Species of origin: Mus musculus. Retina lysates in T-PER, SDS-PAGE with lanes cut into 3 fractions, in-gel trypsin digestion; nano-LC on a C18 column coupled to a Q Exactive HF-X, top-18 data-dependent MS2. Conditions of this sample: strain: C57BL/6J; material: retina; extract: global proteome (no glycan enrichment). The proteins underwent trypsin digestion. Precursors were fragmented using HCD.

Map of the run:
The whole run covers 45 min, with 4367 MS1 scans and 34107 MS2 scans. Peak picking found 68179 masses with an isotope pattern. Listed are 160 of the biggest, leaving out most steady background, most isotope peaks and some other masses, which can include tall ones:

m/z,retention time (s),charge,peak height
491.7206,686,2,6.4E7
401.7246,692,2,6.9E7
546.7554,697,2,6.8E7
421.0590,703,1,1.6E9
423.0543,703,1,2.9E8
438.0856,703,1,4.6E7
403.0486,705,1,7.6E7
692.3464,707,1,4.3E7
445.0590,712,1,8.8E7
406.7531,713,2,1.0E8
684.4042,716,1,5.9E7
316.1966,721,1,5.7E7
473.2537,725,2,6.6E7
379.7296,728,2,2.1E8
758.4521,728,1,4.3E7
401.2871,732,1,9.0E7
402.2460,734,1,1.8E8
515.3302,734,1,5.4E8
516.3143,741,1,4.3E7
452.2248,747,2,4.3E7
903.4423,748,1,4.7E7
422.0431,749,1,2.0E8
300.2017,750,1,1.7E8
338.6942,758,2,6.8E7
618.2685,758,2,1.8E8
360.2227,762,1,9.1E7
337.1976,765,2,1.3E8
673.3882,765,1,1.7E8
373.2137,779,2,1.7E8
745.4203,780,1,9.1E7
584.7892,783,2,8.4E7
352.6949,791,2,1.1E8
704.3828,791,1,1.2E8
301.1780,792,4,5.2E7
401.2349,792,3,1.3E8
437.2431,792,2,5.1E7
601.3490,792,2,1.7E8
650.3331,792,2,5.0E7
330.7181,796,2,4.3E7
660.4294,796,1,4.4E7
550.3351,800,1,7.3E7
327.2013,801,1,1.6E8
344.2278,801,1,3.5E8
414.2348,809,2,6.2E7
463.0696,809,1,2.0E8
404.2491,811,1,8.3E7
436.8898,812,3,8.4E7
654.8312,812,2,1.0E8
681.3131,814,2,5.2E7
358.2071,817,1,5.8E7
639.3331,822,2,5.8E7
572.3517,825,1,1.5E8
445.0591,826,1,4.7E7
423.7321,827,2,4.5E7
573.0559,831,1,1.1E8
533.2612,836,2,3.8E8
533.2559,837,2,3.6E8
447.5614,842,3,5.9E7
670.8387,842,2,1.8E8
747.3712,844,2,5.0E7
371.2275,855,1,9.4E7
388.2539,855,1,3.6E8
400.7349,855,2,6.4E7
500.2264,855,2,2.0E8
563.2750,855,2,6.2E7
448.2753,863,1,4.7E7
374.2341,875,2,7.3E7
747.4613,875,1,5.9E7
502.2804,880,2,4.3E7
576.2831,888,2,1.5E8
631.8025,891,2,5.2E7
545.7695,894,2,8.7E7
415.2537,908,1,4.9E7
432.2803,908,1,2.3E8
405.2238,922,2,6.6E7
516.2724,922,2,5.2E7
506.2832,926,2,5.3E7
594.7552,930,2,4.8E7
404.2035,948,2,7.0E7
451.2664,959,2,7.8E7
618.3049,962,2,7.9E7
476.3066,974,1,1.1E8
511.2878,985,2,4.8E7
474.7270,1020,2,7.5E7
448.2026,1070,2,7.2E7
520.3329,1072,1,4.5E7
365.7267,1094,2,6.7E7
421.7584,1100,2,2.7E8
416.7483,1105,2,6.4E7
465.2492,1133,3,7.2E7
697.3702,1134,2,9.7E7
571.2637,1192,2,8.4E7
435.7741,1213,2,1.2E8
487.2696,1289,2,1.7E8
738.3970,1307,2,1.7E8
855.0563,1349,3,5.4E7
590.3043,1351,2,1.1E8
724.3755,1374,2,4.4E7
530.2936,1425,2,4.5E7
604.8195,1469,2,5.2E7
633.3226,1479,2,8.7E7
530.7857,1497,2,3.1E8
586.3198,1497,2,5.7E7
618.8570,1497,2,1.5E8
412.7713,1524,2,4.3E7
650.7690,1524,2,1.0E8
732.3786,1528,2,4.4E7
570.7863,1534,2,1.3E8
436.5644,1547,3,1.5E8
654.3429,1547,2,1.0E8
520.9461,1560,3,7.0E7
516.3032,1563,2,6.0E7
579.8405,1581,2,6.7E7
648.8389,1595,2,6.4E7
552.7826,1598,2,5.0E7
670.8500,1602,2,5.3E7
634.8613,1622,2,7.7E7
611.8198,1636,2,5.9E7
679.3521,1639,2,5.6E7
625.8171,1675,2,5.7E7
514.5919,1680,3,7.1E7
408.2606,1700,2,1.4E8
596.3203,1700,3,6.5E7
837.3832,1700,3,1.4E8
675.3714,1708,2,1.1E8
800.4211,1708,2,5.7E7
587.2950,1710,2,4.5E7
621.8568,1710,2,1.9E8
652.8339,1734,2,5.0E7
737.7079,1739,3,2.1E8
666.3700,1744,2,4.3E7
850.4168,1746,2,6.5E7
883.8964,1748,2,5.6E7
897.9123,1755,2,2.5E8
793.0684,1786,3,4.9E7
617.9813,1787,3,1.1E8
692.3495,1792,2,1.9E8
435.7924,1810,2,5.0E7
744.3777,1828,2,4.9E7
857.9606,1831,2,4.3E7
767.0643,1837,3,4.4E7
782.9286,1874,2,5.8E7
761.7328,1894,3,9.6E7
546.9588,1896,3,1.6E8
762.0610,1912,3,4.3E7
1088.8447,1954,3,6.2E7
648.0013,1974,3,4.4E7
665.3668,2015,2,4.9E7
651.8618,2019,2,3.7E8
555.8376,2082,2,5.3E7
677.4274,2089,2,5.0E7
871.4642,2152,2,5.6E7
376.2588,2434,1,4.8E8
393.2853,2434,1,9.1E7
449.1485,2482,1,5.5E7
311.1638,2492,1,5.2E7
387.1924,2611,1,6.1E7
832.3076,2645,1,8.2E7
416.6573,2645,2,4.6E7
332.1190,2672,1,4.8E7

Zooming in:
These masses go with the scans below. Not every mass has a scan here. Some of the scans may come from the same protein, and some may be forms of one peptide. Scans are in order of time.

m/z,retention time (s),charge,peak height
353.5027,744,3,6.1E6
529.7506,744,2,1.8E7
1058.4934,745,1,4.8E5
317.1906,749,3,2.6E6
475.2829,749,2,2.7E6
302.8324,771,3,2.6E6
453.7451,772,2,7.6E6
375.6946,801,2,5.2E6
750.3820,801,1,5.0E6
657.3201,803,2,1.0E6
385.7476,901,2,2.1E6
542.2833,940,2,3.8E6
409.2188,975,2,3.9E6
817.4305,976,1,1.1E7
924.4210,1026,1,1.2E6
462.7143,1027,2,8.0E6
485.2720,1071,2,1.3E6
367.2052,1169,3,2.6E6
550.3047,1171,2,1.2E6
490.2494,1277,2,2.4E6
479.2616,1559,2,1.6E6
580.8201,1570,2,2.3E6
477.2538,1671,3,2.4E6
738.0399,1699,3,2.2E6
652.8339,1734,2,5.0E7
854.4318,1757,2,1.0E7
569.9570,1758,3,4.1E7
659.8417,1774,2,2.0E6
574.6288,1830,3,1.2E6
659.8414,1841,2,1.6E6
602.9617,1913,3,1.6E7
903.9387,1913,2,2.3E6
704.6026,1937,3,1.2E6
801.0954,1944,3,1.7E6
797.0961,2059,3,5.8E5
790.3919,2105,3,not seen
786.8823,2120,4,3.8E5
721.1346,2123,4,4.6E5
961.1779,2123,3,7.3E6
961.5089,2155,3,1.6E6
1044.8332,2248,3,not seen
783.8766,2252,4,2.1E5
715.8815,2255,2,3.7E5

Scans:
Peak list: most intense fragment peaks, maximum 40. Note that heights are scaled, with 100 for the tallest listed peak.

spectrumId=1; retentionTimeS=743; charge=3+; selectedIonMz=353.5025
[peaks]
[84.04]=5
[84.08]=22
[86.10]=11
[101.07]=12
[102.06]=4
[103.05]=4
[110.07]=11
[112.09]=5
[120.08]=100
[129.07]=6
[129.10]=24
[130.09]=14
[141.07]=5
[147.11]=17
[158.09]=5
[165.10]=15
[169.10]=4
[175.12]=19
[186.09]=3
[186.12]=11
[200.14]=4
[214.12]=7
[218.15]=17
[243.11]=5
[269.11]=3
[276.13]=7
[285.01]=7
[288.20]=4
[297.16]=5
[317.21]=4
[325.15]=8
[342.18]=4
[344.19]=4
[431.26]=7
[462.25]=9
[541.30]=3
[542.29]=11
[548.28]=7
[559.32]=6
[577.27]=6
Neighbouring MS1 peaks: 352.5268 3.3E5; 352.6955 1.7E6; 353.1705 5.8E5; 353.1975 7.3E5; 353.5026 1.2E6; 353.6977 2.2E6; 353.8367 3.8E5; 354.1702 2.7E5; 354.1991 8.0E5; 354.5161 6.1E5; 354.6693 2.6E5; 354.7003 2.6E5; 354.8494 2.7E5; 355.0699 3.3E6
Hits:
* ANVEHMTEK 90%
From: ATP-dependent 6-phosphofructokinase, liver type (Pfkl, P12382)
Peaks accounted for:
ion	m/z
Imm-E-H2O	84.04
Imm-K-NH3	84.08
Imm-E	102.06
Imm-H	110.07
y1-H2O	129.10
y1-NH3	130.09
y1	147.11
a2	158.09
b2	186.09
b5 2+	276.13

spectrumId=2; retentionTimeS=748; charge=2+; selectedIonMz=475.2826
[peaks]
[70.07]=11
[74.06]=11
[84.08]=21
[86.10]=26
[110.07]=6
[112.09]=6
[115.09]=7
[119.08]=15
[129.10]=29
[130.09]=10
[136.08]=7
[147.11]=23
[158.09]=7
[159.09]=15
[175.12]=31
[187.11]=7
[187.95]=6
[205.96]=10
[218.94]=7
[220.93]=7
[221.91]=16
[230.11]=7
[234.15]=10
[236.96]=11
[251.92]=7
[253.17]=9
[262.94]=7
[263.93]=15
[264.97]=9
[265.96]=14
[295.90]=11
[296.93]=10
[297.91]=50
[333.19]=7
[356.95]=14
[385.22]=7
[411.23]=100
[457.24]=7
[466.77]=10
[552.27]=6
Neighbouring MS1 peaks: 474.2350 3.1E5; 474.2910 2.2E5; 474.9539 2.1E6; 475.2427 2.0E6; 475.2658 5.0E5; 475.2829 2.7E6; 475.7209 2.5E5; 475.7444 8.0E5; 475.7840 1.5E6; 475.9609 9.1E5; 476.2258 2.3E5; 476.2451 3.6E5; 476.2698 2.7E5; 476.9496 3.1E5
Hits:
* LRDVYRK 90%
From: ATP-dependent 6-phosphofructokinase, liver type (Pfkl, P12382)
Peaks accounted for:
ion	m/z
Imm-K-NH3	84.08
Imm-L/I	86.10
Imm-R-NH3	112.09
y1-H2O	129.10
y1-NH3	130.09
Imm-Y	136.08
y1	147.11
b2-NH3	253.17
b3	385.22
prec-NH3 2+	466.77

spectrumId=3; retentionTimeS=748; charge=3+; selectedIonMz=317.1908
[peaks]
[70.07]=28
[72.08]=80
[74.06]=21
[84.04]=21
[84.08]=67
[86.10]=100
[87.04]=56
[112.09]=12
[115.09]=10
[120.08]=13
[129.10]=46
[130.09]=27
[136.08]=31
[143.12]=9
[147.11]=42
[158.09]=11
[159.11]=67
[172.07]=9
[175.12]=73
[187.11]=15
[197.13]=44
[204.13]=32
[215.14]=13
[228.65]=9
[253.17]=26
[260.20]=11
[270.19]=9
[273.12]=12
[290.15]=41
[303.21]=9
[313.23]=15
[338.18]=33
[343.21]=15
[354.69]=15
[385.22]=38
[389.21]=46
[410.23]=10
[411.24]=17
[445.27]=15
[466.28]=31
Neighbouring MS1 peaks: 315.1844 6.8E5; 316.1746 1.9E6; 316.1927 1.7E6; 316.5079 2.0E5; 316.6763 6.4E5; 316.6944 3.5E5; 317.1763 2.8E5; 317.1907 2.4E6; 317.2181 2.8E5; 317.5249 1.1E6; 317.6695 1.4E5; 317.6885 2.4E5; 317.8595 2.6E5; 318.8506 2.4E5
Hits:
* LRDVYRK 99%
From: ATP-dependent 6-phosphofructokinase, liver type (Pfkl, P12382)
Peaks accounted for:
ion	m/z
Imm-V	72.08
y1 2+	74.06
Imm-K-NH3	84.08
Imm-L/I	86.10
Imm-R-NH3	112.09
y1-H2O	129.10
y1-NH3	130.09
Imm-Y	136.08
y1	147.11
b2-NH3	253.17
b2	270.19
y2	303.21
b3	385.22
y6-NH3 2+	410.23
y3	466.28

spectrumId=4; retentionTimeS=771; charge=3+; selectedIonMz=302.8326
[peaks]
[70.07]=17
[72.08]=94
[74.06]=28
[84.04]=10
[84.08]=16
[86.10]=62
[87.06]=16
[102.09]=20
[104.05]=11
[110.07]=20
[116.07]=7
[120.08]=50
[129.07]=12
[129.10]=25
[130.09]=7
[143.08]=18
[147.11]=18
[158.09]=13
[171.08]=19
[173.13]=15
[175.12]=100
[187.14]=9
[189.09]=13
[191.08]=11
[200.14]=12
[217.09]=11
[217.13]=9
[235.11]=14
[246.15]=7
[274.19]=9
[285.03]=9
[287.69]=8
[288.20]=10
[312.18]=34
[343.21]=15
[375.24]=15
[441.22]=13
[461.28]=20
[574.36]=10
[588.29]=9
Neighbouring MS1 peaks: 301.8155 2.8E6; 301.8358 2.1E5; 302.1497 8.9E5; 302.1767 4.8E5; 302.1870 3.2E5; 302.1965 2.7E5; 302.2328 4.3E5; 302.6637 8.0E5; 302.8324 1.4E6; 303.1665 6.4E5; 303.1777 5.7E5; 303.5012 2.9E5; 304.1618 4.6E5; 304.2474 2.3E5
Hits:
* GGSMLGTKR 90%
From: ATP-dependent 6-phosphofructokinase, liver type (Pfkl, P12382)
Peaks accounted for:
ion	m/z
Imm-T	74.06
Imm-K-NH3	84.08
Imm-L/I	86.10
a2	87.06
Imm-M	104.05
y1-NH3	158.09
y1	175.12
y5 2+	287.69
y4	461.28
y5	574.36

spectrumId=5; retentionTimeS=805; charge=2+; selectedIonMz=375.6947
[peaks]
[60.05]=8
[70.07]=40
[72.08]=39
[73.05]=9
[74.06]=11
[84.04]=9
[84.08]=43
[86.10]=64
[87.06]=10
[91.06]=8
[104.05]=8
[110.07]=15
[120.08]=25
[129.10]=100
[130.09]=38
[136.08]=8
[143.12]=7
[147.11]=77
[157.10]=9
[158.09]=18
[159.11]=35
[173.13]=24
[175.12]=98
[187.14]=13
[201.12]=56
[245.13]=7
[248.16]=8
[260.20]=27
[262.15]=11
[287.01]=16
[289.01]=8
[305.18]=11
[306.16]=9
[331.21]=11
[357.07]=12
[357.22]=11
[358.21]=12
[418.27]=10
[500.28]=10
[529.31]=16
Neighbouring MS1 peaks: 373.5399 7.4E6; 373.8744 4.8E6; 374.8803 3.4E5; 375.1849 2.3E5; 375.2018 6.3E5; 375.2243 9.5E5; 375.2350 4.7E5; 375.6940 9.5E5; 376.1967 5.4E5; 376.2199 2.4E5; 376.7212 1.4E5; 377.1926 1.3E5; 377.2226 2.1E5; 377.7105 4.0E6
Hits:
* GGSMLGTK 98%
From: ATP-dependent 6-phosphofructokinase, liver type (Pfkl, P12382)
Peaks accounted for:
ion	m/z
Imm-S	60.05
Imm-T	74.06
Imm-K-NH3	84.08
Imm-L/I	86.10
a2	87.06
Imm-M	104.05
y1-H2O	129.10
y1-NH3	130.09
y1	147.11
y4-NH3 2+	201.12
y2	248.16
y3	305.18
y4	418.27

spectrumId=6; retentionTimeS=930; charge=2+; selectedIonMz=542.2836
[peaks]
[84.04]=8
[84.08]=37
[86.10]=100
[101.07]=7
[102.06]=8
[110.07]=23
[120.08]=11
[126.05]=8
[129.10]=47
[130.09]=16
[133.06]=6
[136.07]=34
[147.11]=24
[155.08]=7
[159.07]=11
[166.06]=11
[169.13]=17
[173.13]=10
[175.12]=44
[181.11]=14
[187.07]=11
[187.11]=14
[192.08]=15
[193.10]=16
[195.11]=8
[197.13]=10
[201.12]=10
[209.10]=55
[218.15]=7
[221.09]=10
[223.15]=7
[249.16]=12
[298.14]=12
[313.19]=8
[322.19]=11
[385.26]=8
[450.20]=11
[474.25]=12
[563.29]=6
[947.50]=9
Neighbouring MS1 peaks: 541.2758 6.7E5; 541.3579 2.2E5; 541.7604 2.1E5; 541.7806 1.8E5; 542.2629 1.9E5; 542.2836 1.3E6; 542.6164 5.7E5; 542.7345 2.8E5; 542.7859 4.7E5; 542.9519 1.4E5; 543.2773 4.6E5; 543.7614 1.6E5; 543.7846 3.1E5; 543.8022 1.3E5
Hits:
* AHIAQLC(cam)E(me)K 90%
From: Clathrin heavy chain 1 (Cltc, Q68FD5)
Peaks accounted for:
ion	m/z
Imm-Q-NH3	84.04
Imm-K-NH3	84.08
Imm-L/I	86.10
Imm-Q	101.07
Imm-H	110.07
y1-H2O	129.10
y1-NH3	130.09
y1	147.11
a2	181.11
b2	209.10
b3	322.19
y3	450.20

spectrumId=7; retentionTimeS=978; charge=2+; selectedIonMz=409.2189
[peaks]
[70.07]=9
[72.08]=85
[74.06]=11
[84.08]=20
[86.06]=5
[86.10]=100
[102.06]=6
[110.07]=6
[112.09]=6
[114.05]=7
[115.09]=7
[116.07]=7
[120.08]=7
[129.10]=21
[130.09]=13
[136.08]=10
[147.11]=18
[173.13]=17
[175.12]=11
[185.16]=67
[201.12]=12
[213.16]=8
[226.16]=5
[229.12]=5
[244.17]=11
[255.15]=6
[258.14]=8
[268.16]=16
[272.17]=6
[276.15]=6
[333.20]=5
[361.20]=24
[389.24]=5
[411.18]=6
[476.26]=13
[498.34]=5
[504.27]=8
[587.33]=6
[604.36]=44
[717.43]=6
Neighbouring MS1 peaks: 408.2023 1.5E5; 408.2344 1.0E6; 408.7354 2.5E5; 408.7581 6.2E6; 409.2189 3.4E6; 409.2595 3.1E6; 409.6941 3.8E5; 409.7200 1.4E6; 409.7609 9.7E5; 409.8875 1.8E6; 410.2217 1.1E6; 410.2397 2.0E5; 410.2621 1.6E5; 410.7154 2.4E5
Hits:
* (ac)-ATVDLEK 99%
From: ATP-dependent 6-phosphofructokinase, liver type (Pfkl, P12382)
Peaks accounted for:
ion	m/z
Imm-V	72.08
Imm-T	74.06
Imm-K-NH3	84.08
a1	86.06
Imm-L/I	86.10
Imm-E	102.06
b1	114.05
y1-H2O	129.10
y1-NH3	130.09
y1	147.11
int TV-CO	173.13
int TV	201.12
int DL	229.12
y2-H2O	258.14
y2	276.15
y3	389.24
b4-H2O	411.18
y4	504.27

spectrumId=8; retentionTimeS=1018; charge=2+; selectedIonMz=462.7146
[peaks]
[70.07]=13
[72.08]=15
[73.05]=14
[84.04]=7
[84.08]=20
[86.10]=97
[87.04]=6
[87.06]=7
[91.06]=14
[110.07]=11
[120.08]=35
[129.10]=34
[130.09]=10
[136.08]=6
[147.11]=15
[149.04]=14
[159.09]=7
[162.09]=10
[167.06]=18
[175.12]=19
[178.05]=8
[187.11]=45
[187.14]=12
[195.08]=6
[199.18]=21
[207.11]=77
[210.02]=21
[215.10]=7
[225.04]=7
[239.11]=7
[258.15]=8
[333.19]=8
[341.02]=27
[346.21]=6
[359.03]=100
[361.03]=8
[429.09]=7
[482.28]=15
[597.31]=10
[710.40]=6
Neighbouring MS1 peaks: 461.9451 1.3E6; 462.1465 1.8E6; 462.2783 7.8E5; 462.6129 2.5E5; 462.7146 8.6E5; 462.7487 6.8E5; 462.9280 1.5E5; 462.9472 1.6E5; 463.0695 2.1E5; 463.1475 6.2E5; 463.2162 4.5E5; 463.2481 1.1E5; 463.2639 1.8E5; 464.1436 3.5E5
Hits:
* SFENNWK 90%
From: ATP-dependent 6-phosphofructokinase, liver type (Pfkl, P12382)
Peaks accounted for:
ion	m/z
Imm-E-H2O	84.04
Imm-K-NH3	84.08
Imm-N	87.06
Imm-F	120.08
y1-H2O	129.10
y1-NH3	130.09
y1	147.11
Imm-W	159.09
a2	207.11
y2	333.19

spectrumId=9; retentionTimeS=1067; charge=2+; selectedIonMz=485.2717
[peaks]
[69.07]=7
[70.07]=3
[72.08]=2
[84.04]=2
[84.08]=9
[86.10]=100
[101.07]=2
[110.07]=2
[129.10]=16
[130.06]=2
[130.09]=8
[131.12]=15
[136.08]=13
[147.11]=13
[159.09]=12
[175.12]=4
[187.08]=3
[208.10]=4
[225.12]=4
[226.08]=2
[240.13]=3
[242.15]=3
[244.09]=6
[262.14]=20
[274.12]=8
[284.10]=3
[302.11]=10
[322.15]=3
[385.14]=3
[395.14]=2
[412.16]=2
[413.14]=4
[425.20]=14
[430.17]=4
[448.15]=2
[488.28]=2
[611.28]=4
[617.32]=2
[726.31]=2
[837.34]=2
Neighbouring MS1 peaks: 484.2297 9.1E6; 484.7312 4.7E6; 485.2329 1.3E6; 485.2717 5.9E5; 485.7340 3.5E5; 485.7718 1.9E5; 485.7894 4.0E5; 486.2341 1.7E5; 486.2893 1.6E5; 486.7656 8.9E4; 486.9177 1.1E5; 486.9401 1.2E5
Hits:
* (pyro)-QKIEELAR 95%
From: Serine/threonine-protein phosphatase 2A 56 kDa regulatory subunit (Ppp2r5d, Q7TNL5)
Peaks accounted for:
ion	m/z
a1	84.04
Imm-K-NH3	84.08
Imm-L/I	86.10
Imm-Q	101.07
y1	175.12
b2	240.13
y4	488.28
y5	617.32

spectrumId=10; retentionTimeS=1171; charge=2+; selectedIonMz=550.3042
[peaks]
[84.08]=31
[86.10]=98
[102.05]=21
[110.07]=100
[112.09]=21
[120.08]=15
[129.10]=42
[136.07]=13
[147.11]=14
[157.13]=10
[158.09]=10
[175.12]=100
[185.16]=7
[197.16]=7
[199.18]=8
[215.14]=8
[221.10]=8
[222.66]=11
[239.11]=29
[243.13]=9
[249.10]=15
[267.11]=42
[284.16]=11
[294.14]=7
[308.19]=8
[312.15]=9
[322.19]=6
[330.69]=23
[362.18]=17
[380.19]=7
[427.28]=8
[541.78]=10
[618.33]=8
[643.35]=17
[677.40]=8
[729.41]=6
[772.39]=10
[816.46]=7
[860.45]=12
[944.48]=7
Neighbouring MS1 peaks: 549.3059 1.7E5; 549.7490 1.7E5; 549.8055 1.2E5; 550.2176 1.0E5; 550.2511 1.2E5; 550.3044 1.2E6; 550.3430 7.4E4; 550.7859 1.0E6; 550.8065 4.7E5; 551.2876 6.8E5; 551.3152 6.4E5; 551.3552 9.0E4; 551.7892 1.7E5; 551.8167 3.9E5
Hits:
* HELIEFRR 90%
From: Clathrin heavy chain 1 (Cltc, Q68FD5)
Peaks accounted for:
ion	m/z
Imm-L/I	86.10
Imm-E	102.05
Imm-H	110.07
Imm-R-NH3	112.09
Imm-F	120.08
y1-NH3	158.09
y1	175.12
int EL-CO	215.14
a2	239.11
int EL	243.13
b2-H2O	249.10
b2	267.11
b3-H2O	362.18
b3	380.19
prec-NH3 2+	541.78
y6-NH3	816.46

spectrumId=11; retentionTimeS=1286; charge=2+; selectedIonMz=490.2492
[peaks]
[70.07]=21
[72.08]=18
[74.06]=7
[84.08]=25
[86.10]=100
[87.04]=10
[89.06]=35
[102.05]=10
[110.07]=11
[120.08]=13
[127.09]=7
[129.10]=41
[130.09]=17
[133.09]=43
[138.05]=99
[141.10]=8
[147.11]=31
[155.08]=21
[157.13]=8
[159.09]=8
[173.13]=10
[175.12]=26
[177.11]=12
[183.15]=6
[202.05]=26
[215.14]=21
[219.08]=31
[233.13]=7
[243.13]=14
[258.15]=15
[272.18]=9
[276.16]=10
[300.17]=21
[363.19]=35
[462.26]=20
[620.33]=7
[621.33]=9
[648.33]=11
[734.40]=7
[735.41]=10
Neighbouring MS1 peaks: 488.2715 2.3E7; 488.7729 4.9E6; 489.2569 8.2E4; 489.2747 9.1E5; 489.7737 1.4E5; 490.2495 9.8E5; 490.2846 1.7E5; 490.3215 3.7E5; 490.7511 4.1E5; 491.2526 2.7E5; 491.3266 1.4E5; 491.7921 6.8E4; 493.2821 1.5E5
Hits:
* AM(ox)LWVSEK 99%
From: ATP-dependent 6-phosphofructokinase, liver type (Pfkl, P12382)
Peaks accounted for:
ion	m/z
Imm-V	72.08
Imm-K-NH3	84.08
Imm-L/I	86.10
Imm-E	102.05
y1-NH3	130.09
y1	147.11
b2-CH4SO	155.08
Imm-W	159.09
b2	219.08
y2	276.16
y3	363.19
y4	462.26
y5	648.33

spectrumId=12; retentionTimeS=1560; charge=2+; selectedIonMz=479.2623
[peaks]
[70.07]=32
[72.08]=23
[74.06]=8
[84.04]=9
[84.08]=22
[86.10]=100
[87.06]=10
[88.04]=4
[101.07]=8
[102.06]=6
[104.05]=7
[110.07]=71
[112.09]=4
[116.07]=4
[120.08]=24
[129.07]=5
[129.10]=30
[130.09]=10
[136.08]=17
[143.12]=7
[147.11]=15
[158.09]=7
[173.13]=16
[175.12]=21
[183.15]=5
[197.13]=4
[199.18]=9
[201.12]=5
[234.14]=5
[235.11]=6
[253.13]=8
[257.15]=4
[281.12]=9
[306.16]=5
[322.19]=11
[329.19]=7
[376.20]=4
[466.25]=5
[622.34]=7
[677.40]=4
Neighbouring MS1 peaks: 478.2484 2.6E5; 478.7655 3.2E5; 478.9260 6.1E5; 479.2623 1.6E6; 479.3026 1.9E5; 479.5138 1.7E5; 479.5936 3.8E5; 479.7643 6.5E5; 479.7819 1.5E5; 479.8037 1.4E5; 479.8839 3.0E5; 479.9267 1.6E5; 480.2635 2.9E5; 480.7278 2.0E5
Hits:
* HE(me)LIEFR 30%
* none of these 70%
From: Clathrin heavy chain 1 (Cltc, Q68FD5), if the peptide is right
Peaks accounted for:
ion	m/z
Imm-E-H2O	84.04
Imm-L/I	86.10
Imm-E	102.06
Imm-H	110.07
Imm-R-NH3	112.09
Imm-F	120.08
y1-NH3	158.09
y1	175.12
a2	253.13
int E(me)L	257.15
b2	281.12
y2	322.19
b3-H2O	376.20
y5	677.40

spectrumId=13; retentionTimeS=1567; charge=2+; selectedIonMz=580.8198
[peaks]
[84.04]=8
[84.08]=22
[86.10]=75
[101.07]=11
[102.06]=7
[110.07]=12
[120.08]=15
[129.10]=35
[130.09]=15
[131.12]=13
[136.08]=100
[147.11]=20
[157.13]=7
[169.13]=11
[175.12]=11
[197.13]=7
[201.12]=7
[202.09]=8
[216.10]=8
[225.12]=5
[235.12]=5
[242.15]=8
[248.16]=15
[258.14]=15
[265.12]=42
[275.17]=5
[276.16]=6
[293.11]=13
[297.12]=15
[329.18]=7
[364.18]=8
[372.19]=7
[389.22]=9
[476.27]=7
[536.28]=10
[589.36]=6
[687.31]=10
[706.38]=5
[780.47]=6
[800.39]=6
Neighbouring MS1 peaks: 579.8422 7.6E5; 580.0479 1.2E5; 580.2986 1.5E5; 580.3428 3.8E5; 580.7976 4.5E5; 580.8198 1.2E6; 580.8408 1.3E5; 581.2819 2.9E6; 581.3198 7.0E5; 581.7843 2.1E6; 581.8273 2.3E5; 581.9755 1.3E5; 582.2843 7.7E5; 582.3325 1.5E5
Hits:
* (pyro)-EGQFKDIITK 70%
* none of these 30%
From: Clathrin heavy chain 1 (Cltc, Q68FD5), if the peptide is right
Peaks accounted for:
ion	m/z
a1	84.04
Imm-K-NH3	84.08
Imm-L/I	86.10
Imm-Q	101.07
Imm-E	102.06
Imm-F	120.08
y1-H2O	129.10
y1-NH3	130.09
y1	147.11
y2	248.16
b3	297.12
y5	589.36
b6	687.31
b7	800.39

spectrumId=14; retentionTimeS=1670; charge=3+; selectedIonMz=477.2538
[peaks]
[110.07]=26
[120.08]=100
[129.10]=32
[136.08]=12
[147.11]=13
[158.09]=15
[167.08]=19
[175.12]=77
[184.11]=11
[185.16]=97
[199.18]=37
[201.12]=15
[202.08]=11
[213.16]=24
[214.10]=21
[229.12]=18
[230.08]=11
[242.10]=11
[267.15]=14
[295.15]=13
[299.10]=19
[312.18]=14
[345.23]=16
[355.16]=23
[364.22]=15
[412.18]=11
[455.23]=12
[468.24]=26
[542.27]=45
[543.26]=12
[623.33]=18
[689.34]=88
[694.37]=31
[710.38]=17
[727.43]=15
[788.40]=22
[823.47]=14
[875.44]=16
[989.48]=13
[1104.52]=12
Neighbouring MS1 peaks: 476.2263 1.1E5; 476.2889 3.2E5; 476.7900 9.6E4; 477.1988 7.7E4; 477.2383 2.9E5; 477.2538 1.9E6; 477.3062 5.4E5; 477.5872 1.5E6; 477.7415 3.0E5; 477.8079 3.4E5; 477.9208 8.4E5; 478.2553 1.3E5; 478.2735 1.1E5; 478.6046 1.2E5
Hits:
* IVLDNSVFSE(me)HR 90%
From: Clathrin heavy chain 1 (Cltc, Q68FD5)
Peaks accounted for:
ion	m/z
Imm-H	110.07
Imm-F	120.08
y1-NH3	158.09
y1	175.12
a2	185.16
int LD-CO	201.12
int NS	202.08
b2	213.16
int LD	229.12
int DN	230.08
y2-NH3	295.15
y2	312.18
y3	455.23
y4	542.27
y5	689.34
y6	788.40
y7	875.44
y8	989.48
y9	1104.52

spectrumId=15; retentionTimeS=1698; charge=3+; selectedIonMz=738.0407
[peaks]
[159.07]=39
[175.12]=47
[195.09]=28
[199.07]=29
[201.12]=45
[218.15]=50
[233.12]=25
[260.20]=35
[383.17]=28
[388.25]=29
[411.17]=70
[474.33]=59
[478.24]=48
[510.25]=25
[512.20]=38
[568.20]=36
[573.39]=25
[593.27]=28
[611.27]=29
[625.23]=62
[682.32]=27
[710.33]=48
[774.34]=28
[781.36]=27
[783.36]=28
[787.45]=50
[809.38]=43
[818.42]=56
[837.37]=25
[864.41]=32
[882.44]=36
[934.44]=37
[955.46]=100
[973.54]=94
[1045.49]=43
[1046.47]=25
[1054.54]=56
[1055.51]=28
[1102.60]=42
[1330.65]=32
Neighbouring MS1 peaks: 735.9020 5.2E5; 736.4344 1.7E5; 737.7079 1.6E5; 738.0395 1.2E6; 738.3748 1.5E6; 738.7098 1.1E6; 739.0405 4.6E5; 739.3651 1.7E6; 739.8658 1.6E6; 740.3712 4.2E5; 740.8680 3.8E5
Hits:
* TGISEGHTVYIVHD(-h2o)GFEGLAK 55%
* TGISEGHTVYIVHDGFE(-h2o)GLAK 30%
* none of these 15%
Same sequence; the site is what is uncertain.
From: ATP-dependent 6-phosphofructokinase, liver type (Pfkl, P12382)
Peaks accounted for under the best match:
ion	m/z
b2	159.07
y2-NH3	201.12
y2	218.15
y4	388.25
y9 2+	478.24
b7	682.32
b8	783.36
y8	818.42
b9-H2O	864.41
b9	882.44
y9	955.46
b10	1045.49
y10	1054.54
y12	1330.65

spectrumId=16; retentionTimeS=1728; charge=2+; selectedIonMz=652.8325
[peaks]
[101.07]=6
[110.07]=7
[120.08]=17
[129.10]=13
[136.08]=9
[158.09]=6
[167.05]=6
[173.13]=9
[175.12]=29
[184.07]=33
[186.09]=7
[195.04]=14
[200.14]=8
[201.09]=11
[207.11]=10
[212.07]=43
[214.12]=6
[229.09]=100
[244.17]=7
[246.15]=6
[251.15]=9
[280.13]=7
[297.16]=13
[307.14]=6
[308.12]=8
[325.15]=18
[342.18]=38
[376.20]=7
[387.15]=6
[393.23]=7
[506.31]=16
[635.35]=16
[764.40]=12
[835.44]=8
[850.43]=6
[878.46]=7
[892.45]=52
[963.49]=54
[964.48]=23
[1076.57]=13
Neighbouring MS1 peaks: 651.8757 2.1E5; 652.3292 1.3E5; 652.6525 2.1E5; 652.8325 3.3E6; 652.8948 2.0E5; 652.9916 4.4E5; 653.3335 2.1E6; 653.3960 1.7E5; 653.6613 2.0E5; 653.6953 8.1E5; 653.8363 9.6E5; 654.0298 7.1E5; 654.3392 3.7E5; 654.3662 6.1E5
Hits:
* NNLAGAEELFAR 99%
From: Clathrin heavy chain 1 (Cltc, Q68FD5)
Peaks accounted for:
ion	m/z
Imm-F	120.08
y1-NH3	158.09
y1	175.12
b2-NH3	212.07
b2	229.09
y2	246.15
b3-NH3	325.15
b3	342.18
y3-NH3	376.20
int GAEE	387.15
y4	506.31
y5	635.35
y6	764.40
y7	835.44
y8	892.45
y9	963.49
y10	1076.57

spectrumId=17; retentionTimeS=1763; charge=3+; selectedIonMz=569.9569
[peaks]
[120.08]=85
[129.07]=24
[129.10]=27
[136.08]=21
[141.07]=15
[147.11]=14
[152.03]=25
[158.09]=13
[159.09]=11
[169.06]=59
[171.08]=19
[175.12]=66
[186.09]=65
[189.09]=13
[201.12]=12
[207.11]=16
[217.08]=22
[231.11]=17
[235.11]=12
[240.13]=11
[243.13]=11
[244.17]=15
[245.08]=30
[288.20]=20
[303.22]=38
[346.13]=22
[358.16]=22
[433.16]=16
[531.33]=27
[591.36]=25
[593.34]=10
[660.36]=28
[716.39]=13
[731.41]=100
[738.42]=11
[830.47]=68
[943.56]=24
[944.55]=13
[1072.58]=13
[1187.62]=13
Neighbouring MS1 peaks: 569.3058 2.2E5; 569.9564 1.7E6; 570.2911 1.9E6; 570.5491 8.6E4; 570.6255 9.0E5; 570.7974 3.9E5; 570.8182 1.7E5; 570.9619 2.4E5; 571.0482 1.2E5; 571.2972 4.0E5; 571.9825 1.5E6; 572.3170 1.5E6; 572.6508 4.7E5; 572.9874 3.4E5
Hits:
* GQFSTDELVAEVEKR 99%
From: Clathrin heavy chain 1 (Cltc, Q68FD5)
Peaks accounted for:
ion	m/z
Imm-F	120.08
a2	158.09
b2-NH3	169.06
y1	175.12
b2	186.09
int FS-CO	207.11
int FS	235.11
int DE	245.08
y2	303.22
int TDE	346.13
int STDE	433.16
y4	531.33
y5	660.36
y6	731.41
y7	830.47
y8	943.56
y9	1072.58
y10	1187.62

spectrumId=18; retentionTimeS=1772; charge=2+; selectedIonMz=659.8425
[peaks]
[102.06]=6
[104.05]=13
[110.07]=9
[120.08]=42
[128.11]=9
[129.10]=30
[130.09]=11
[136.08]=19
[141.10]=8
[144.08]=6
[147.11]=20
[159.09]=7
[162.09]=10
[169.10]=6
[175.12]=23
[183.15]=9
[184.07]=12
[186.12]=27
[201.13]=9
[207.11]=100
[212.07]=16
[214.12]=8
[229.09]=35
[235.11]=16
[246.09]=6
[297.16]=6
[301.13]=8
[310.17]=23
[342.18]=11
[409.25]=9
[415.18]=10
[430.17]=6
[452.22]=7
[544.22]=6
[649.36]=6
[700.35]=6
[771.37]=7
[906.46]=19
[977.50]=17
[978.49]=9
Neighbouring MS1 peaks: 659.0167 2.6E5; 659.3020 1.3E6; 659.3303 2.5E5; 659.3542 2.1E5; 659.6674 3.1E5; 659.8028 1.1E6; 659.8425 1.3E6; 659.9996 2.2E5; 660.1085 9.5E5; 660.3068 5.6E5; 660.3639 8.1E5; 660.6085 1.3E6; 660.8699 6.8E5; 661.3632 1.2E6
Hits:
* NNLAGAEE(me)LFAR 35%
* none of these 65%
From: Clathrin heavy chain 1 (Cltc, Q68FD5), if the peptide is right
Peaks accounted for:
ion	m/z
Imm-E	102.06
Imm-F	120.08
y1	175.12
b2-NH3	212.07
b2	229.09
b3	342.18
b5-H2O	452.22
y5	649.36
y8	906.46
y9	977.50

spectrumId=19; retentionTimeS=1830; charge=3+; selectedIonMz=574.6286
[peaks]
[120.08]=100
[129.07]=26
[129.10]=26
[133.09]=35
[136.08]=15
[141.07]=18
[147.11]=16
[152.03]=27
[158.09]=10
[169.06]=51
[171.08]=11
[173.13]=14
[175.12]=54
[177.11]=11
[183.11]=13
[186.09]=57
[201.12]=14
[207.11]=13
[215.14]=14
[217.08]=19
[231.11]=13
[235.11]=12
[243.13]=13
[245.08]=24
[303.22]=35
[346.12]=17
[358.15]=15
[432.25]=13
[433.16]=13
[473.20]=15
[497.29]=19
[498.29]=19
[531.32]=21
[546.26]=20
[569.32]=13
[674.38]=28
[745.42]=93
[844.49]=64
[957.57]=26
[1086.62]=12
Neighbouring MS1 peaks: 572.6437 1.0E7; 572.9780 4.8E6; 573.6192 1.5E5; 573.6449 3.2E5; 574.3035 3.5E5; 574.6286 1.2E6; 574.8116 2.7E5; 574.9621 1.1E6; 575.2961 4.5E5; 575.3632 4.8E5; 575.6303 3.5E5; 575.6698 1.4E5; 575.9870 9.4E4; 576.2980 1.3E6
Relative to scan 17, the neutral mass is about 14.02 Da heavier. Shared peaks include scan 17's b2, y1, y2 and y4. Shifted by that mass: that scan's y5 to 674.38, y6 to 745.42, y7 to 844.49, y8 to 957.57, y9 to 1086.62.
Hits:
* GQFSTDELVAE(me)VEKR 90%
From: Clathrin heavy chain 1 (Cltc, Q68FD5)
Peaks accounted for:
ion	m/z
Imm-F	120.08
a2	158.09
b2-NH3	169.06
y1	175.12
b2	186.09
int EL-CO	215.14
int TD	217.08
int EL	243.13
int DE	245.08
y2	303.22
int TDE	346.12
y3	432.25
y4	531.32
y5	674.38
y6	745.42
y7	844.49
y8	957.57
y9	1086.62

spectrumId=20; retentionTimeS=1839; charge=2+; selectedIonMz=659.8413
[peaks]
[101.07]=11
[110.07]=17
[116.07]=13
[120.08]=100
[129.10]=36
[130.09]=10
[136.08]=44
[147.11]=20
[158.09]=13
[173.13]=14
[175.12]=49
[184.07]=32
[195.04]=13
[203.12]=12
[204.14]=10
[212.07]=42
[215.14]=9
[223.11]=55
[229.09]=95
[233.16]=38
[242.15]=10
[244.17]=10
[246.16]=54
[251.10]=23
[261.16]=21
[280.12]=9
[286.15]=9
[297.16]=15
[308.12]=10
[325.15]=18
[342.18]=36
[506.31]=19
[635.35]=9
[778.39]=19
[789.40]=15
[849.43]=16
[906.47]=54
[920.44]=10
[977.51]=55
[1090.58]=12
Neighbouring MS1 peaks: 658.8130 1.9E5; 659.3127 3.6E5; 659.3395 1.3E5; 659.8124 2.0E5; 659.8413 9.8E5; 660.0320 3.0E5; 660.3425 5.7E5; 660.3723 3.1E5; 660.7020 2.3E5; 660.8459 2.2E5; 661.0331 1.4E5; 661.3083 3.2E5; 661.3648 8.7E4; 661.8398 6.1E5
Relative to scan 16, the neutral mass is about 14.02 Da heavier. The peaks in common include scan 16's b2, b3, y1, y2, y4 and y5. Moved by the same mass: that scan's y8 to 906.47, y9 to 977.51, y10 to 1090.58.
Hits:
* NNLAGAE(me)ELFAR 80%
* NNLAGAEE(me)LFAR 5%
* none of these 15%
Same sequence; the site is what is uncertain.
From: Clathrin heavy chain 1 (Cltc, Q68FD5)
Peaks accounted for under the best match:
ion	m/z
Imm-F	120.08
y1-NH3	158.09
y1	175.12
b2-NH3	212.07
b2	229.09
int LF-CO	233.16
int LAG	242.15
y2	246.16
int LF	261.16
b3-NH3	325.15
b3	342.18
y4	506.31
y5	635.35
y7	849.43
y8	906.47
y9	977.51
y10	1090.58

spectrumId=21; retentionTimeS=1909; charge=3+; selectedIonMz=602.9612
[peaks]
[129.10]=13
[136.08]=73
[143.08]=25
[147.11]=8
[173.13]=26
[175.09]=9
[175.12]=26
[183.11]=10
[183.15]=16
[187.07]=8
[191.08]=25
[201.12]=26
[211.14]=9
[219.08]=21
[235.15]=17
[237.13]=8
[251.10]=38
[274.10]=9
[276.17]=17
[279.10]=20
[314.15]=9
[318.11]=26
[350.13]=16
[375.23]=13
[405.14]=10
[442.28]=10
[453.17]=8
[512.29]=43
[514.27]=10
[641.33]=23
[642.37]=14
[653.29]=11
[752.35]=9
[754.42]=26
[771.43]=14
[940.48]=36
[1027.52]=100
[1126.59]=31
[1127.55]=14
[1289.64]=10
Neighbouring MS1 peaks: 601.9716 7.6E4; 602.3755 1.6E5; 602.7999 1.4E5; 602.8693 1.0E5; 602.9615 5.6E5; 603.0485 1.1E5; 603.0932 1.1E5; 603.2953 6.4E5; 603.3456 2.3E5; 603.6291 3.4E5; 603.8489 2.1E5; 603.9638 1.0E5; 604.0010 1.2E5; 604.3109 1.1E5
Hits:
* ISMADYVSGELEHVTR 99%
From: ATP-dependent 6-phosphofructokinase, liver type (Pfkl, P12382)
Peaks accounted for:
ion	m/z
Imm-Y	136.08
a2	173.13
y1	175.12
b2-H2O	183.11
int SM-CO	191.08
b2	201.12
int SM	219.08
int HV	237.13
int DY-CO	251.10
int SGE	274.10
y2	276.17
int DY	279.10
b3-H2O	314.15
int MAD	318.11
int ADY	350.13
y3	375.23
int SMAD	405.14
y4	512.29
y9 2+	514.27
y5	641.33
y6	754.42
y8	940.48
y9	1027.52
y10	1126.59
y11	1289.64

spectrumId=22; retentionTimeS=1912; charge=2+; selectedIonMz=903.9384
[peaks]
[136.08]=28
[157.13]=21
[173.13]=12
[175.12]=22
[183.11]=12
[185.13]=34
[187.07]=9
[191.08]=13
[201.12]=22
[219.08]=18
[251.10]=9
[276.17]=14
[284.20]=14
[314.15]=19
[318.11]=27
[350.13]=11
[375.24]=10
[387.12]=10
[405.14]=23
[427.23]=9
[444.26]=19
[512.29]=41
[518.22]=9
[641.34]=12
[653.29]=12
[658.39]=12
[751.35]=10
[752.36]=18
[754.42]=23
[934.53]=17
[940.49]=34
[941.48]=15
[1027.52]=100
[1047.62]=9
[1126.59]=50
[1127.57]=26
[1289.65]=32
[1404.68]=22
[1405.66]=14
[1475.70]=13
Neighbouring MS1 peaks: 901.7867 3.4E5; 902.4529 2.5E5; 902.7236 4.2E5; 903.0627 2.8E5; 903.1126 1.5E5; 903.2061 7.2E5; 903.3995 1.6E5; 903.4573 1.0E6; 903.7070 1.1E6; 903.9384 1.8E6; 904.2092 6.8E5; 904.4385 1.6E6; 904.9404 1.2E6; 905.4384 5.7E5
Same neutral mass as scan 21, at another charge and at about the same time. The peaks in common include that scan's y3, y4, y5, y6, y8, y9, y10 and y11.
Hits:
* ISMADYVSGELEHVTR 99%
From: ATP-dependent 6-phosphofructokinase, liver type (Pfkl, P12382)
Peaks accounted for:
ion	m/z
Imm-Y	136.08
a2	173.13
y1	175.12
b2-H2O	183.11
int AD	187.07
b2	201.12
y2	276.17
b3-H2O	314.15
int MAD	318.11
int ADY	350.13
y3	375.24
int SMAD	405.14
y4	512.29
y5	641.34
y6	754.42
y8	940.49
y9	1027.52
y10	1126.59
y11	1289.65
y12	1404.68
Probably co-isolated: ALVIGEVTSGGC(cam)QPPQTYHVDDTHLYITIPTAR [z=4] - b2 185.13, b3 284.20, y4 444.26, y6 658.39, y8 934.53, y9 1047.62

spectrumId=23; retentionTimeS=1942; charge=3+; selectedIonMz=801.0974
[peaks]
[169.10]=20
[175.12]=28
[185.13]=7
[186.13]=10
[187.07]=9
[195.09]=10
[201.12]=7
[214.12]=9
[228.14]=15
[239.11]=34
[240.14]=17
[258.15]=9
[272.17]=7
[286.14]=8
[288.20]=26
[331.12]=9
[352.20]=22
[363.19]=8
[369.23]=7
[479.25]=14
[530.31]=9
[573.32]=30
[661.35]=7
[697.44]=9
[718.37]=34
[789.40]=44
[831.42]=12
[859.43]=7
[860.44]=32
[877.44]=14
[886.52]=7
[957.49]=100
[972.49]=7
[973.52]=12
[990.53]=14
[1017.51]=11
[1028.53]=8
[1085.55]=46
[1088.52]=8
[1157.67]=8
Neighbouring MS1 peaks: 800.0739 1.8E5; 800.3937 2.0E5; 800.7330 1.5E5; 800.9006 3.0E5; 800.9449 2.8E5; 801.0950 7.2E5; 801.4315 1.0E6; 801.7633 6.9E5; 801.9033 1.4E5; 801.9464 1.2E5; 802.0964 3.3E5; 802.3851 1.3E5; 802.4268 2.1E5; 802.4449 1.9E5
Hits:
* EKSNFSLAILNVGAPAAGMNAAVR 99%
From: ATP-dependent 6-phosphofructokinase, liver type (Pfkl, P12382)
Peaks accounted for:
ion	m/z
int AP	169.10
y1	175.12
int LA	185.13
int NV-CO	186.13
int SL	201.12
int NV	214.12
int LN	228.14
b2-H2O	240.14
b2	258.15
y10 2+	479.25
y5	530.31
y6	661.35
y7	718.37
y8	789.40
b8-H2O	859.43
y9	860.44
b8	877.44
y10	957.49
b9	990.53
y11	1028.53
y12	1085.55

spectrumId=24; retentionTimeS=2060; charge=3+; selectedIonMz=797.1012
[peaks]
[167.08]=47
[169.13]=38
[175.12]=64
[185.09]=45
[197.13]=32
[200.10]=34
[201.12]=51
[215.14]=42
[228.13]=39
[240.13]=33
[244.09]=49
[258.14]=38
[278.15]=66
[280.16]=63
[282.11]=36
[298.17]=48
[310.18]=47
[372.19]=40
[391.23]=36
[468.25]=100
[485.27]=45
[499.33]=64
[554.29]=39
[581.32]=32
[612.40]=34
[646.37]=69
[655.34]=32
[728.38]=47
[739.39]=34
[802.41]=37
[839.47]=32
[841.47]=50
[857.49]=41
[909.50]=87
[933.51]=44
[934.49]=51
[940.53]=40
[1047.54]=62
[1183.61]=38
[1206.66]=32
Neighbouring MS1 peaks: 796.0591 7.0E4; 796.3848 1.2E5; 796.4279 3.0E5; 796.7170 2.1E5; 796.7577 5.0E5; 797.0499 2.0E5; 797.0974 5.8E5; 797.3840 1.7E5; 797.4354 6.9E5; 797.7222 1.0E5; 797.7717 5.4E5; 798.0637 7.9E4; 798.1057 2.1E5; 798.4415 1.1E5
Hits:
* SGINLKDLVQDPSLLGGTISAYK 99%
From: Gephyrin (Gphn, Q8BUV3)
Peaks accounted for:
ion	m/z
int LGG	228.13
b3-H2O	240.13
b3	258.14
b6-H2O 2+	298.17
y2	310.18
b4	372.19
y4	468.25
b5	485.27
y5	581.32
b7	728.38
y7	739.39
b8	841.47
y9	909.50
b9	940.53
b11	1183.61
y12	1206.66

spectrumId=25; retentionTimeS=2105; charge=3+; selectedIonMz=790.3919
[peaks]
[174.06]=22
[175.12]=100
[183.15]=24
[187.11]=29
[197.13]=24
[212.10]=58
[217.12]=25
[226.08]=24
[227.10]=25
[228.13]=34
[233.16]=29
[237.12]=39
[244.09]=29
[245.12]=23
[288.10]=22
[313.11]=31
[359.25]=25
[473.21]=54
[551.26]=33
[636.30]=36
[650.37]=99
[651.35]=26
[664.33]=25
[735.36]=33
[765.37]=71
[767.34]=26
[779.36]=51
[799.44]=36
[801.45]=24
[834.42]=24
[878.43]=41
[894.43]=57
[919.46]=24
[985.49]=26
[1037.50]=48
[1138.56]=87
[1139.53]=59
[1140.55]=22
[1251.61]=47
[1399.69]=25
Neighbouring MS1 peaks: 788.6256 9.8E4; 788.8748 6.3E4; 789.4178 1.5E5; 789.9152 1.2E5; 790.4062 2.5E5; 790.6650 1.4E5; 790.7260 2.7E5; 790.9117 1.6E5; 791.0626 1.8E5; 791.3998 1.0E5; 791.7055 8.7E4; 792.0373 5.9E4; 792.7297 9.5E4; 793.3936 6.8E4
Hits:
* SVNESLNNLFITE(me)EDYQALR 40%
* none of these 60%
From: Clathrin heavy chain 1 (Cltc, Q68FD5), if the peptide is right
Peaks accounted for:
ion	m/z
y1	175.12
b2	187.11
y3	359.25
y5	650.37
y6	765.37
y7	894.43
y8	1037.50
y9	1138.56
y10	1251.61

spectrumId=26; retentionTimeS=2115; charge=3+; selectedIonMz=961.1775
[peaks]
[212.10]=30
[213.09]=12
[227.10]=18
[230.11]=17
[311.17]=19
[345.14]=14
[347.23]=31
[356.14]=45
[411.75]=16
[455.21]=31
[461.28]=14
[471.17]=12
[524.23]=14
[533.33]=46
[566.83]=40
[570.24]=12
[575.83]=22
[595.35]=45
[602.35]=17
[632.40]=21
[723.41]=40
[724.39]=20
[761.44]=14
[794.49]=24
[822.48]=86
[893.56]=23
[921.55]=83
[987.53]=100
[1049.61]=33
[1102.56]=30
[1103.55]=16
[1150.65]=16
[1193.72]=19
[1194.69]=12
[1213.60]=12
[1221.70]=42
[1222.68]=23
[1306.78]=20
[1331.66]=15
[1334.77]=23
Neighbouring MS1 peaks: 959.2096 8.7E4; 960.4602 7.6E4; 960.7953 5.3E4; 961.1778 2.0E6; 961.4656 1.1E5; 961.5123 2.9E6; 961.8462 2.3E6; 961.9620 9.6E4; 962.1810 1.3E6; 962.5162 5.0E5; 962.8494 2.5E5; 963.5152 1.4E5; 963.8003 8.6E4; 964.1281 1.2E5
Hits:
* RPLIDQVVQTALSETQDPEEVSVTVK 99%
From: Clathrin heavy chain 1 (Cltc, Q68FD5)
Peaks accounted for:
ion	m/z
int QT-H2O	212.10
int DP	213.09
int PE	227.10
int QT	230.11
int TQD	345.14
y3	347.23
int PEE	356.14
b7 2+	411.75
int PEEV	455.21
b8 2+	461.28
int DPEE	471.17
y5	533.33
b10-H2O 2+	566.83
b10 2+	575.83
b5	595.35
b11-H2O 2+	602.35
y6	632.40
b6	723.41
y7	761.44
a7	794.49
b7	822.48
a8	893.56
b8	921.55
y9	987.53
b9	1049.61
y10	1102.56
b10	1150.65
y11-NH3	1213.60
b11	1221.70
a12	1306.78
y12	1331.66
b12	1334.77

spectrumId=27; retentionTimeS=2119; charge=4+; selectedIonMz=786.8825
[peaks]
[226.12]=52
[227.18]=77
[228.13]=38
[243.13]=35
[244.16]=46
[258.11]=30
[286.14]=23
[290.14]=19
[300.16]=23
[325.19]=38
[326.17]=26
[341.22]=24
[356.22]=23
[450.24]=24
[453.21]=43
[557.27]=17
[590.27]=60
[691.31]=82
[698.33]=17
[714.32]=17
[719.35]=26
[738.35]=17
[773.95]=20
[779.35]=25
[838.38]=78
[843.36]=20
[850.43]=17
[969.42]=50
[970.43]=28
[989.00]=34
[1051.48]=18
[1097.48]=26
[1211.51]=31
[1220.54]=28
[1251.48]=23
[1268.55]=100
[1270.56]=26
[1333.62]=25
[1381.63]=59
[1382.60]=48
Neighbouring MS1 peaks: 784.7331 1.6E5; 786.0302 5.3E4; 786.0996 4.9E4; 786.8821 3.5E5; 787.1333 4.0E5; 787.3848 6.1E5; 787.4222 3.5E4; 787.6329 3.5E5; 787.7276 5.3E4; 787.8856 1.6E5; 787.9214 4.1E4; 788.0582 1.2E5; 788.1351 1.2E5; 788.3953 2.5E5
Hits:
* LLEMNLM(ox)HAPQVADAILGNQMFTHYDR 55%
* LLEM(ox)NLMHAPQVADAILGNQMFTHYDR 30%
Same sequence; the site is what is uncertain.
From: Clathrin heavy chain 1 (Cltc, Q68FD5)
Peaks accounted for under the best match:
ion	m/z
int PQ	226.12
b2	227.18
int NL	228.13
int LE	243.13
int ADA	258.11
y2	290.14
int PQV	325.19
b3	356.22
y3	453.21
y4	590.27
y5	691.31
y6	838.38
y7	969.42
y8	1097.48
y9	1211.51
y10	1268.55
y11	1381.63

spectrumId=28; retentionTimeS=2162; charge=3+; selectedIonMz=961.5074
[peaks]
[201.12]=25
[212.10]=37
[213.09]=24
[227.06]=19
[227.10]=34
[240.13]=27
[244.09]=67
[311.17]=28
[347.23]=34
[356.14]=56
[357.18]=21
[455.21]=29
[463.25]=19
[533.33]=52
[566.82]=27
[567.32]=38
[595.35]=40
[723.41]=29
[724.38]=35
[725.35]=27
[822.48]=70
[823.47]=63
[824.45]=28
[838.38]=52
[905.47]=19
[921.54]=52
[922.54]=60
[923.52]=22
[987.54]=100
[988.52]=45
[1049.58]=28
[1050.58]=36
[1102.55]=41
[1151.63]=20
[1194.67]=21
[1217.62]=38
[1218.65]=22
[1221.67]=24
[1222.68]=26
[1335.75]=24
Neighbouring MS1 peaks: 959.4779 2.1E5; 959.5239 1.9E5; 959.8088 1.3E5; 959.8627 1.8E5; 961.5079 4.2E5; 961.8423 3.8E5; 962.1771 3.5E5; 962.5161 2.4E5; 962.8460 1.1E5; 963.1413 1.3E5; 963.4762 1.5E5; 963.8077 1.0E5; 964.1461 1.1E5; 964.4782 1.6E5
Compared with scan 26, this peptide measures about 0.99 Da heavier. Shared peaks include that scan's b5, b6, b7, b8, y3, y5, y9 and y10. Shifted by that mass: scan 26's b9 to 1050.58, b10 to 1151.63, b11 to 1222.68, b12 to 1335.75.
Hits:
* RPLIDQVVQ(deam)TALSETQDPEEVSVTVK 75%
* RPLIDQ(deam)VVQTALSETQDPEEVSVTVK 10%
Same sequence; the site is what is uncertain.
From: Clathrin heavy chain 1 (Cltc, Q68FD5)
Peaks accounted for under the best match:
ion	m/z
y3	347.23
int PEE	356.14
int PEEV	455.21
y5	533.33
b10-H2O 2+	567.32
b5	595.35
b6	723.41
b7	822.48
b8	921.54
b8 iso1	922.54
y9	987.54
b9	1050.58
y10	1102.55
b10	1151.63
b11	1222.68
b12	1335.75

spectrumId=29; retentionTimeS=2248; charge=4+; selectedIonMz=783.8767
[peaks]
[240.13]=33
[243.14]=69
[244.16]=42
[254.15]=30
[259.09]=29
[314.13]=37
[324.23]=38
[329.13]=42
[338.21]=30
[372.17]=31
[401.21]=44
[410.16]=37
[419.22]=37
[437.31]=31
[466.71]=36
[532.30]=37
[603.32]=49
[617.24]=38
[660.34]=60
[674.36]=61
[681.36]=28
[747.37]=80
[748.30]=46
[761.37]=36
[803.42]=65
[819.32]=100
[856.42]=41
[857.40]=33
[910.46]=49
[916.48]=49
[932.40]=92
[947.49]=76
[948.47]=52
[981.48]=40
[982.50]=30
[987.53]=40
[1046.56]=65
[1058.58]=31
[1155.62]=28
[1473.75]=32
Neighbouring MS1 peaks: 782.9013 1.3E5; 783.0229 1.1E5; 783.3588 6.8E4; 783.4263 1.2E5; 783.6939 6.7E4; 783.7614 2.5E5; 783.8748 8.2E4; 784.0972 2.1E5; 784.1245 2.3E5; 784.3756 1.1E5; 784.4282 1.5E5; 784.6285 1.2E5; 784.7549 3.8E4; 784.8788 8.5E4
Hits:
* MGM(ox)E(-h2o)AVMALLEATPDTPAC(cam)VVSLSGNQSVR 20%
* M(ox)GME(-h2o)AVMALLEATPDTPAC(cam)VVSLSGNQSVR 15%
* none of these 65%
Same sequence; the site is what is uncertain.
From: ATP-dependent 6-phosphofructokinase, liver type (Pfkl, P12382), if the peptide is right
Peaks accounted for under the best match:
ion	m/z
int TPD	314.13
int PAC(cam)	329.13
y5	603.32
b6	617.24
y6	660.34
y7	747.37
b8	819.32
b9	932.40
y9	947.49
y10	1046.56
y14	1473.75

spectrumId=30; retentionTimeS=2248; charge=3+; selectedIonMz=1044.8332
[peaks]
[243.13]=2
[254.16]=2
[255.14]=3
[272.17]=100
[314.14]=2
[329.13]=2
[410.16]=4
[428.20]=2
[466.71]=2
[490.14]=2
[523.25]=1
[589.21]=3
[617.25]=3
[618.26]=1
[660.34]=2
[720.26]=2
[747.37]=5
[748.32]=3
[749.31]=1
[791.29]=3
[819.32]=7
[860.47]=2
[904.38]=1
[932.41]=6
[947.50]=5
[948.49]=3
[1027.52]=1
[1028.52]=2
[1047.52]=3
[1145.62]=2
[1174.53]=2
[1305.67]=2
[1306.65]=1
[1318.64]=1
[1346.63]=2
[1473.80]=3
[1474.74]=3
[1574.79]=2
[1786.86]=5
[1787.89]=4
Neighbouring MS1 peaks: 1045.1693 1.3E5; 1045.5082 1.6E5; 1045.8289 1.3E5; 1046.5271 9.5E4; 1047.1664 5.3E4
Hits:
* M(ox)GME(-h2o)AVMALLEATPDTPAC(cam)VVSLSGNQSVR 25%
* MGM(ox)E(-h2o)AVMALLEATPDTPAC(cam)VVSLSGNQSVR 10%
* none of these 65%
Same sequence; the site is what is uncertain.
From: ATP-dependent 6-phosphofructokinase, liver type (Pfkl, P12382), if the peptide is right
Peaks accounted for under the best match:
ion	m/z
int TPD	314.14
int PAC(cam)	329.13
int PAC(cam)V	428.20
b6	617.25
y6	660.34
y7	747.37
b8	819.32
y8	860.47
b9	932.41
y9	947.50
y11	1145.62
b11	1174.53
y12	1305.67
b13	1346.63
y15	1574.79
y17	1786.86

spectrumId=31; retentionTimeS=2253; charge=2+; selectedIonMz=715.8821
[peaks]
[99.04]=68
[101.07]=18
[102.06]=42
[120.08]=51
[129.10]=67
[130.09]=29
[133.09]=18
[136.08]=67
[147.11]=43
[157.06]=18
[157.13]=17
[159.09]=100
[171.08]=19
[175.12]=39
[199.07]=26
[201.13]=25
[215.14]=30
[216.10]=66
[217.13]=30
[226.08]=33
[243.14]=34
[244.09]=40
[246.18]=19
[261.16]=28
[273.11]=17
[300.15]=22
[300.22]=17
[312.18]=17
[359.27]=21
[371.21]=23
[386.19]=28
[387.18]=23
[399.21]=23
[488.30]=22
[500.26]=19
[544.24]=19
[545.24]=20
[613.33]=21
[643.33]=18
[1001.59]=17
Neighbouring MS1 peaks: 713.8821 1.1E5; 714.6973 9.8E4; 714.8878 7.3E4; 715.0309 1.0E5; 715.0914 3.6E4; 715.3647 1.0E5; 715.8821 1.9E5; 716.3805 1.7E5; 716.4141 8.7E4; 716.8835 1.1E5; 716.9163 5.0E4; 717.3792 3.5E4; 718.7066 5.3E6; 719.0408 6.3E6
Hits:
* NEWGSLLE(me)ELVK 75%
* NEWGSLLEE(me)LVK 5%
* none of these 20%
Same sequence; the site is what is uncertain.
From: ATP-dependent 6-phosphofructokinase, liver type (Pfkl, P12382)
Peaks accounted for under the best match:
ion	m/z
Imm-E	102.06
y1-H2O	129.10
y1-NH3	130.09
y1	147.11
Imm-W	159.09
a2	216.10
b2-H2O	226.08
b2	244.09
y2	246.18
y3	359.27
int LE(me)E	386.19
y4	488.30
y9	1001.59

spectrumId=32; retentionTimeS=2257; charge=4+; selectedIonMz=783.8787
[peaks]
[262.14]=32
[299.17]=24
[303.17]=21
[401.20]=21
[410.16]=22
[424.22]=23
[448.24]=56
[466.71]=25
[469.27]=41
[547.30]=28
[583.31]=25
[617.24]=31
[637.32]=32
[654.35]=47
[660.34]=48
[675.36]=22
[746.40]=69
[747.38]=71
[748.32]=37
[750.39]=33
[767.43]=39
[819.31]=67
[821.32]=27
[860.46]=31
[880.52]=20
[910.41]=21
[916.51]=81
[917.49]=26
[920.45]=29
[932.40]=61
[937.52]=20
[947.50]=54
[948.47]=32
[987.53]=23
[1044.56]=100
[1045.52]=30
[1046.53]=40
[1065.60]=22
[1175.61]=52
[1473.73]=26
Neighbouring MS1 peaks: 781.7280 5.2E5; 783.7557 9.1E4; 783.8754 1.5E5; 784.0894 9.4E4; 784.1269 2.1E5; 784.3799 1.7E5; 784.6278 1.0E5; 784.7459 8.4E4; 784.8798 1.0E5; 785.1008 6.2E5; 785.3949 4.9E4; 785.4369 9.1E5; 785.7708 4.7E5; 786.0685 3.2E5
Hits:
* MGM(ox)E(-h2o)AVMALLEATPDTPAC(cam)VVSLSGNQSVR 20%
* M(ox)GME(-h2o)AVMALLEATPDTPAC(cam)VVSLSGNQSVR 15%
* none of these 65%
Same sequence; the site is what is uncertain.
From: ATP-dependent 6-phosphofructokinase, liver type (Pfkl, P12382), if the peptide is right
Peaks accounted for under the best match:
ion	m/z
b6	617.24
y6	660.34
y7	747.38
b8	819.31
y8	860.46
b9	932.40
y14	1473.73

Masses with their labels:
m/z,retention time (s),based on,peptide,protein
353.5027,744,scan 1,ANVEHMTEK,Pfkl
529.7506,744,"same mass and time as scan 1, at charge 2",ANVEHMTEK,Pfkl
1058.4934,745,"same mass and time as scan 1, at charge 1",ANVEHMTEK,Pfkl
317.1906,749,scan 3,LRDVYRK,Pfkl
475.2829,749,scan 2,LRDVYRK,Pfkl
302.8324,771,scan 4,GGSMLGTKR,Pfkl
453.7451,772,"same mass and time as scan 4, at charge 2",GGSMLGTKR,Pfkl
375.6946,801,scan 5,GGSMLGTK,Pfkl
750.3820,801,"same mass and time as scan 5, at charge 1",GGSMLGTK,Pfkl
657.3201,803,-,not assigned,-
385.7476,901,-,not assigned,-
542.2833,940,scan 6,AHIAQLC(cam)E(me)K,Cltc
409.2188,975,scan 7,(ac)-ATVDLEK,Pfkl
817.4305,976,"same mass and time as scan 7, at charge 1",(ac)-ATVDLEK,Pfkl
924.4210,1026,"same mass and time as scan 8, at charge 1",SFENNWK,Pfkl
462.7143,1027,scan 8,SFENNWK,Pfkl
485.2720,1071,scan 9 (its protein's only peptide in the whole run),(pyro)-QKIEELAR,Ppp2r5d (rests on one peptide)
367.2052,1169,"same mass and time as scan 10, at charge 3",HELIEFRR,Cltc
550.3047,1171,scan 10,HELIEFRR,Cltc
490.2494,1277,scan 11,AM(ox)LWVSEK,Pfkl
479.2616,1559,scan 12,HE(me)LIEFR (only a guess),"Cltc, if the peptide is right"
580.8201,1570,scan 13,(pyro)-EGQFKDIITK (uncertain),"Cltc, if the peptide is right"
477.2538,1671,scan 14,IVLDNSVFSE(me)HR,Cltc
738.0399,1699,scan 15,TGISEGHTVYIVHD(-h2o)GFEGLAK (site uncertain),Pfkl
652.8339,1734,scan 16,NNLAGAEELFAR,Cltc
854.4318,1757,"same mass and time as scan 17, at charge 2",GQFSTDELVAEVEKR,Cltc
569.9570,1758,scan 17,GQFSTDELVAEVEKR,Cltc
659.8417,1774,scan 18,NNLAGAEE(me)LFAR (only a guess),"Cltc, if the peptide is right"
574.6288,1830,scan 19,GQFSTDELVAE(me)VEKR,Cltc
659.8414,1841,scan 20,NNLAGAE(me)ELFAR (site uncertain),Cltc
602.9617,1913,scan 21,ISMADYVSGELEHVTR,Pfkl
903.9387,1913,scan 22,ISMADYVSGELEHVTR,Pfkl
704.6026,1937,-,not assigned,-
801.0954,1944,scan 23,EKSNFSLAILNVGAPAAGMNAAVR,Pfkl
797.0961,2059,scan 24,SGINLKDLVQDPSLLGGTISAYK,Gphn
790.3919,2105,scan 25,SVNESLNNLFITE(me)EDYQALR (only a guess),"Cltc, if the peptide is right"
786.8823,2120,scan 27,LLEMNLM(ox)HAPQVADAILGNQMFTHYDR (site uncertain),Cltc
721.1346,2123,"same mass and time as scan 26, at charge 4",RPLIDQVVQTALSETQDPEEVSVTVK,Cltc
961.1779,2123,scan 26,RPLIDQVVQTALSETQDPEEVSVTVK,Cltc
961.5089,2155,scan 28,RPLIDQVVQ(deam)TALSETQDPEEVSVTVK (site uncertain),Cltc
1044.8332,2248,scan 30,M(ox)GME(-h2o)AVMALLEATPDTPAC(cam)VVSLSGNQSVR (only a guess),"Pfkl, if the peptide is right"
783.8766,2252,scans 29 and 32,MGM(ox)E(-h2o)AVMALLEATPDTPAC(cam)VVSLSGNQSVR (only a guess),"Pfkl, if the peptide is right"
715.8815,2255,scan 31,NEWGSLLE(me)ELVK (site uncertain),Pfkl

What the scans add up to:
- Scans 1, 2, 3, 4, 5, 7, 8, 11, 15, 21, 22, 23 and 31: 11 peptides of ATP-dependent 6-phosphofructokinase, liver type (Pfkl, P12382). These scans cover residues 2-8, 130-141, 377-383, 396-419, 424-444, 462-470, 606-614, 682-696 and 756-771 of its 780 residues. Scans 29, 30 and 32 may belong here too.
- Scans 6, 10, 14, 16, 17, 19, 20, 26, 27 and 28: 7 peptides of Clathrin heavy chain 1 (Cltc, Q68FD5). These scans cover residues 355-366, 584-619, 838-852, 968-993, 1011-1022 and 1502-1509 of its 1675 residues. Scans 12, 13, 18 and 25 may belong here too.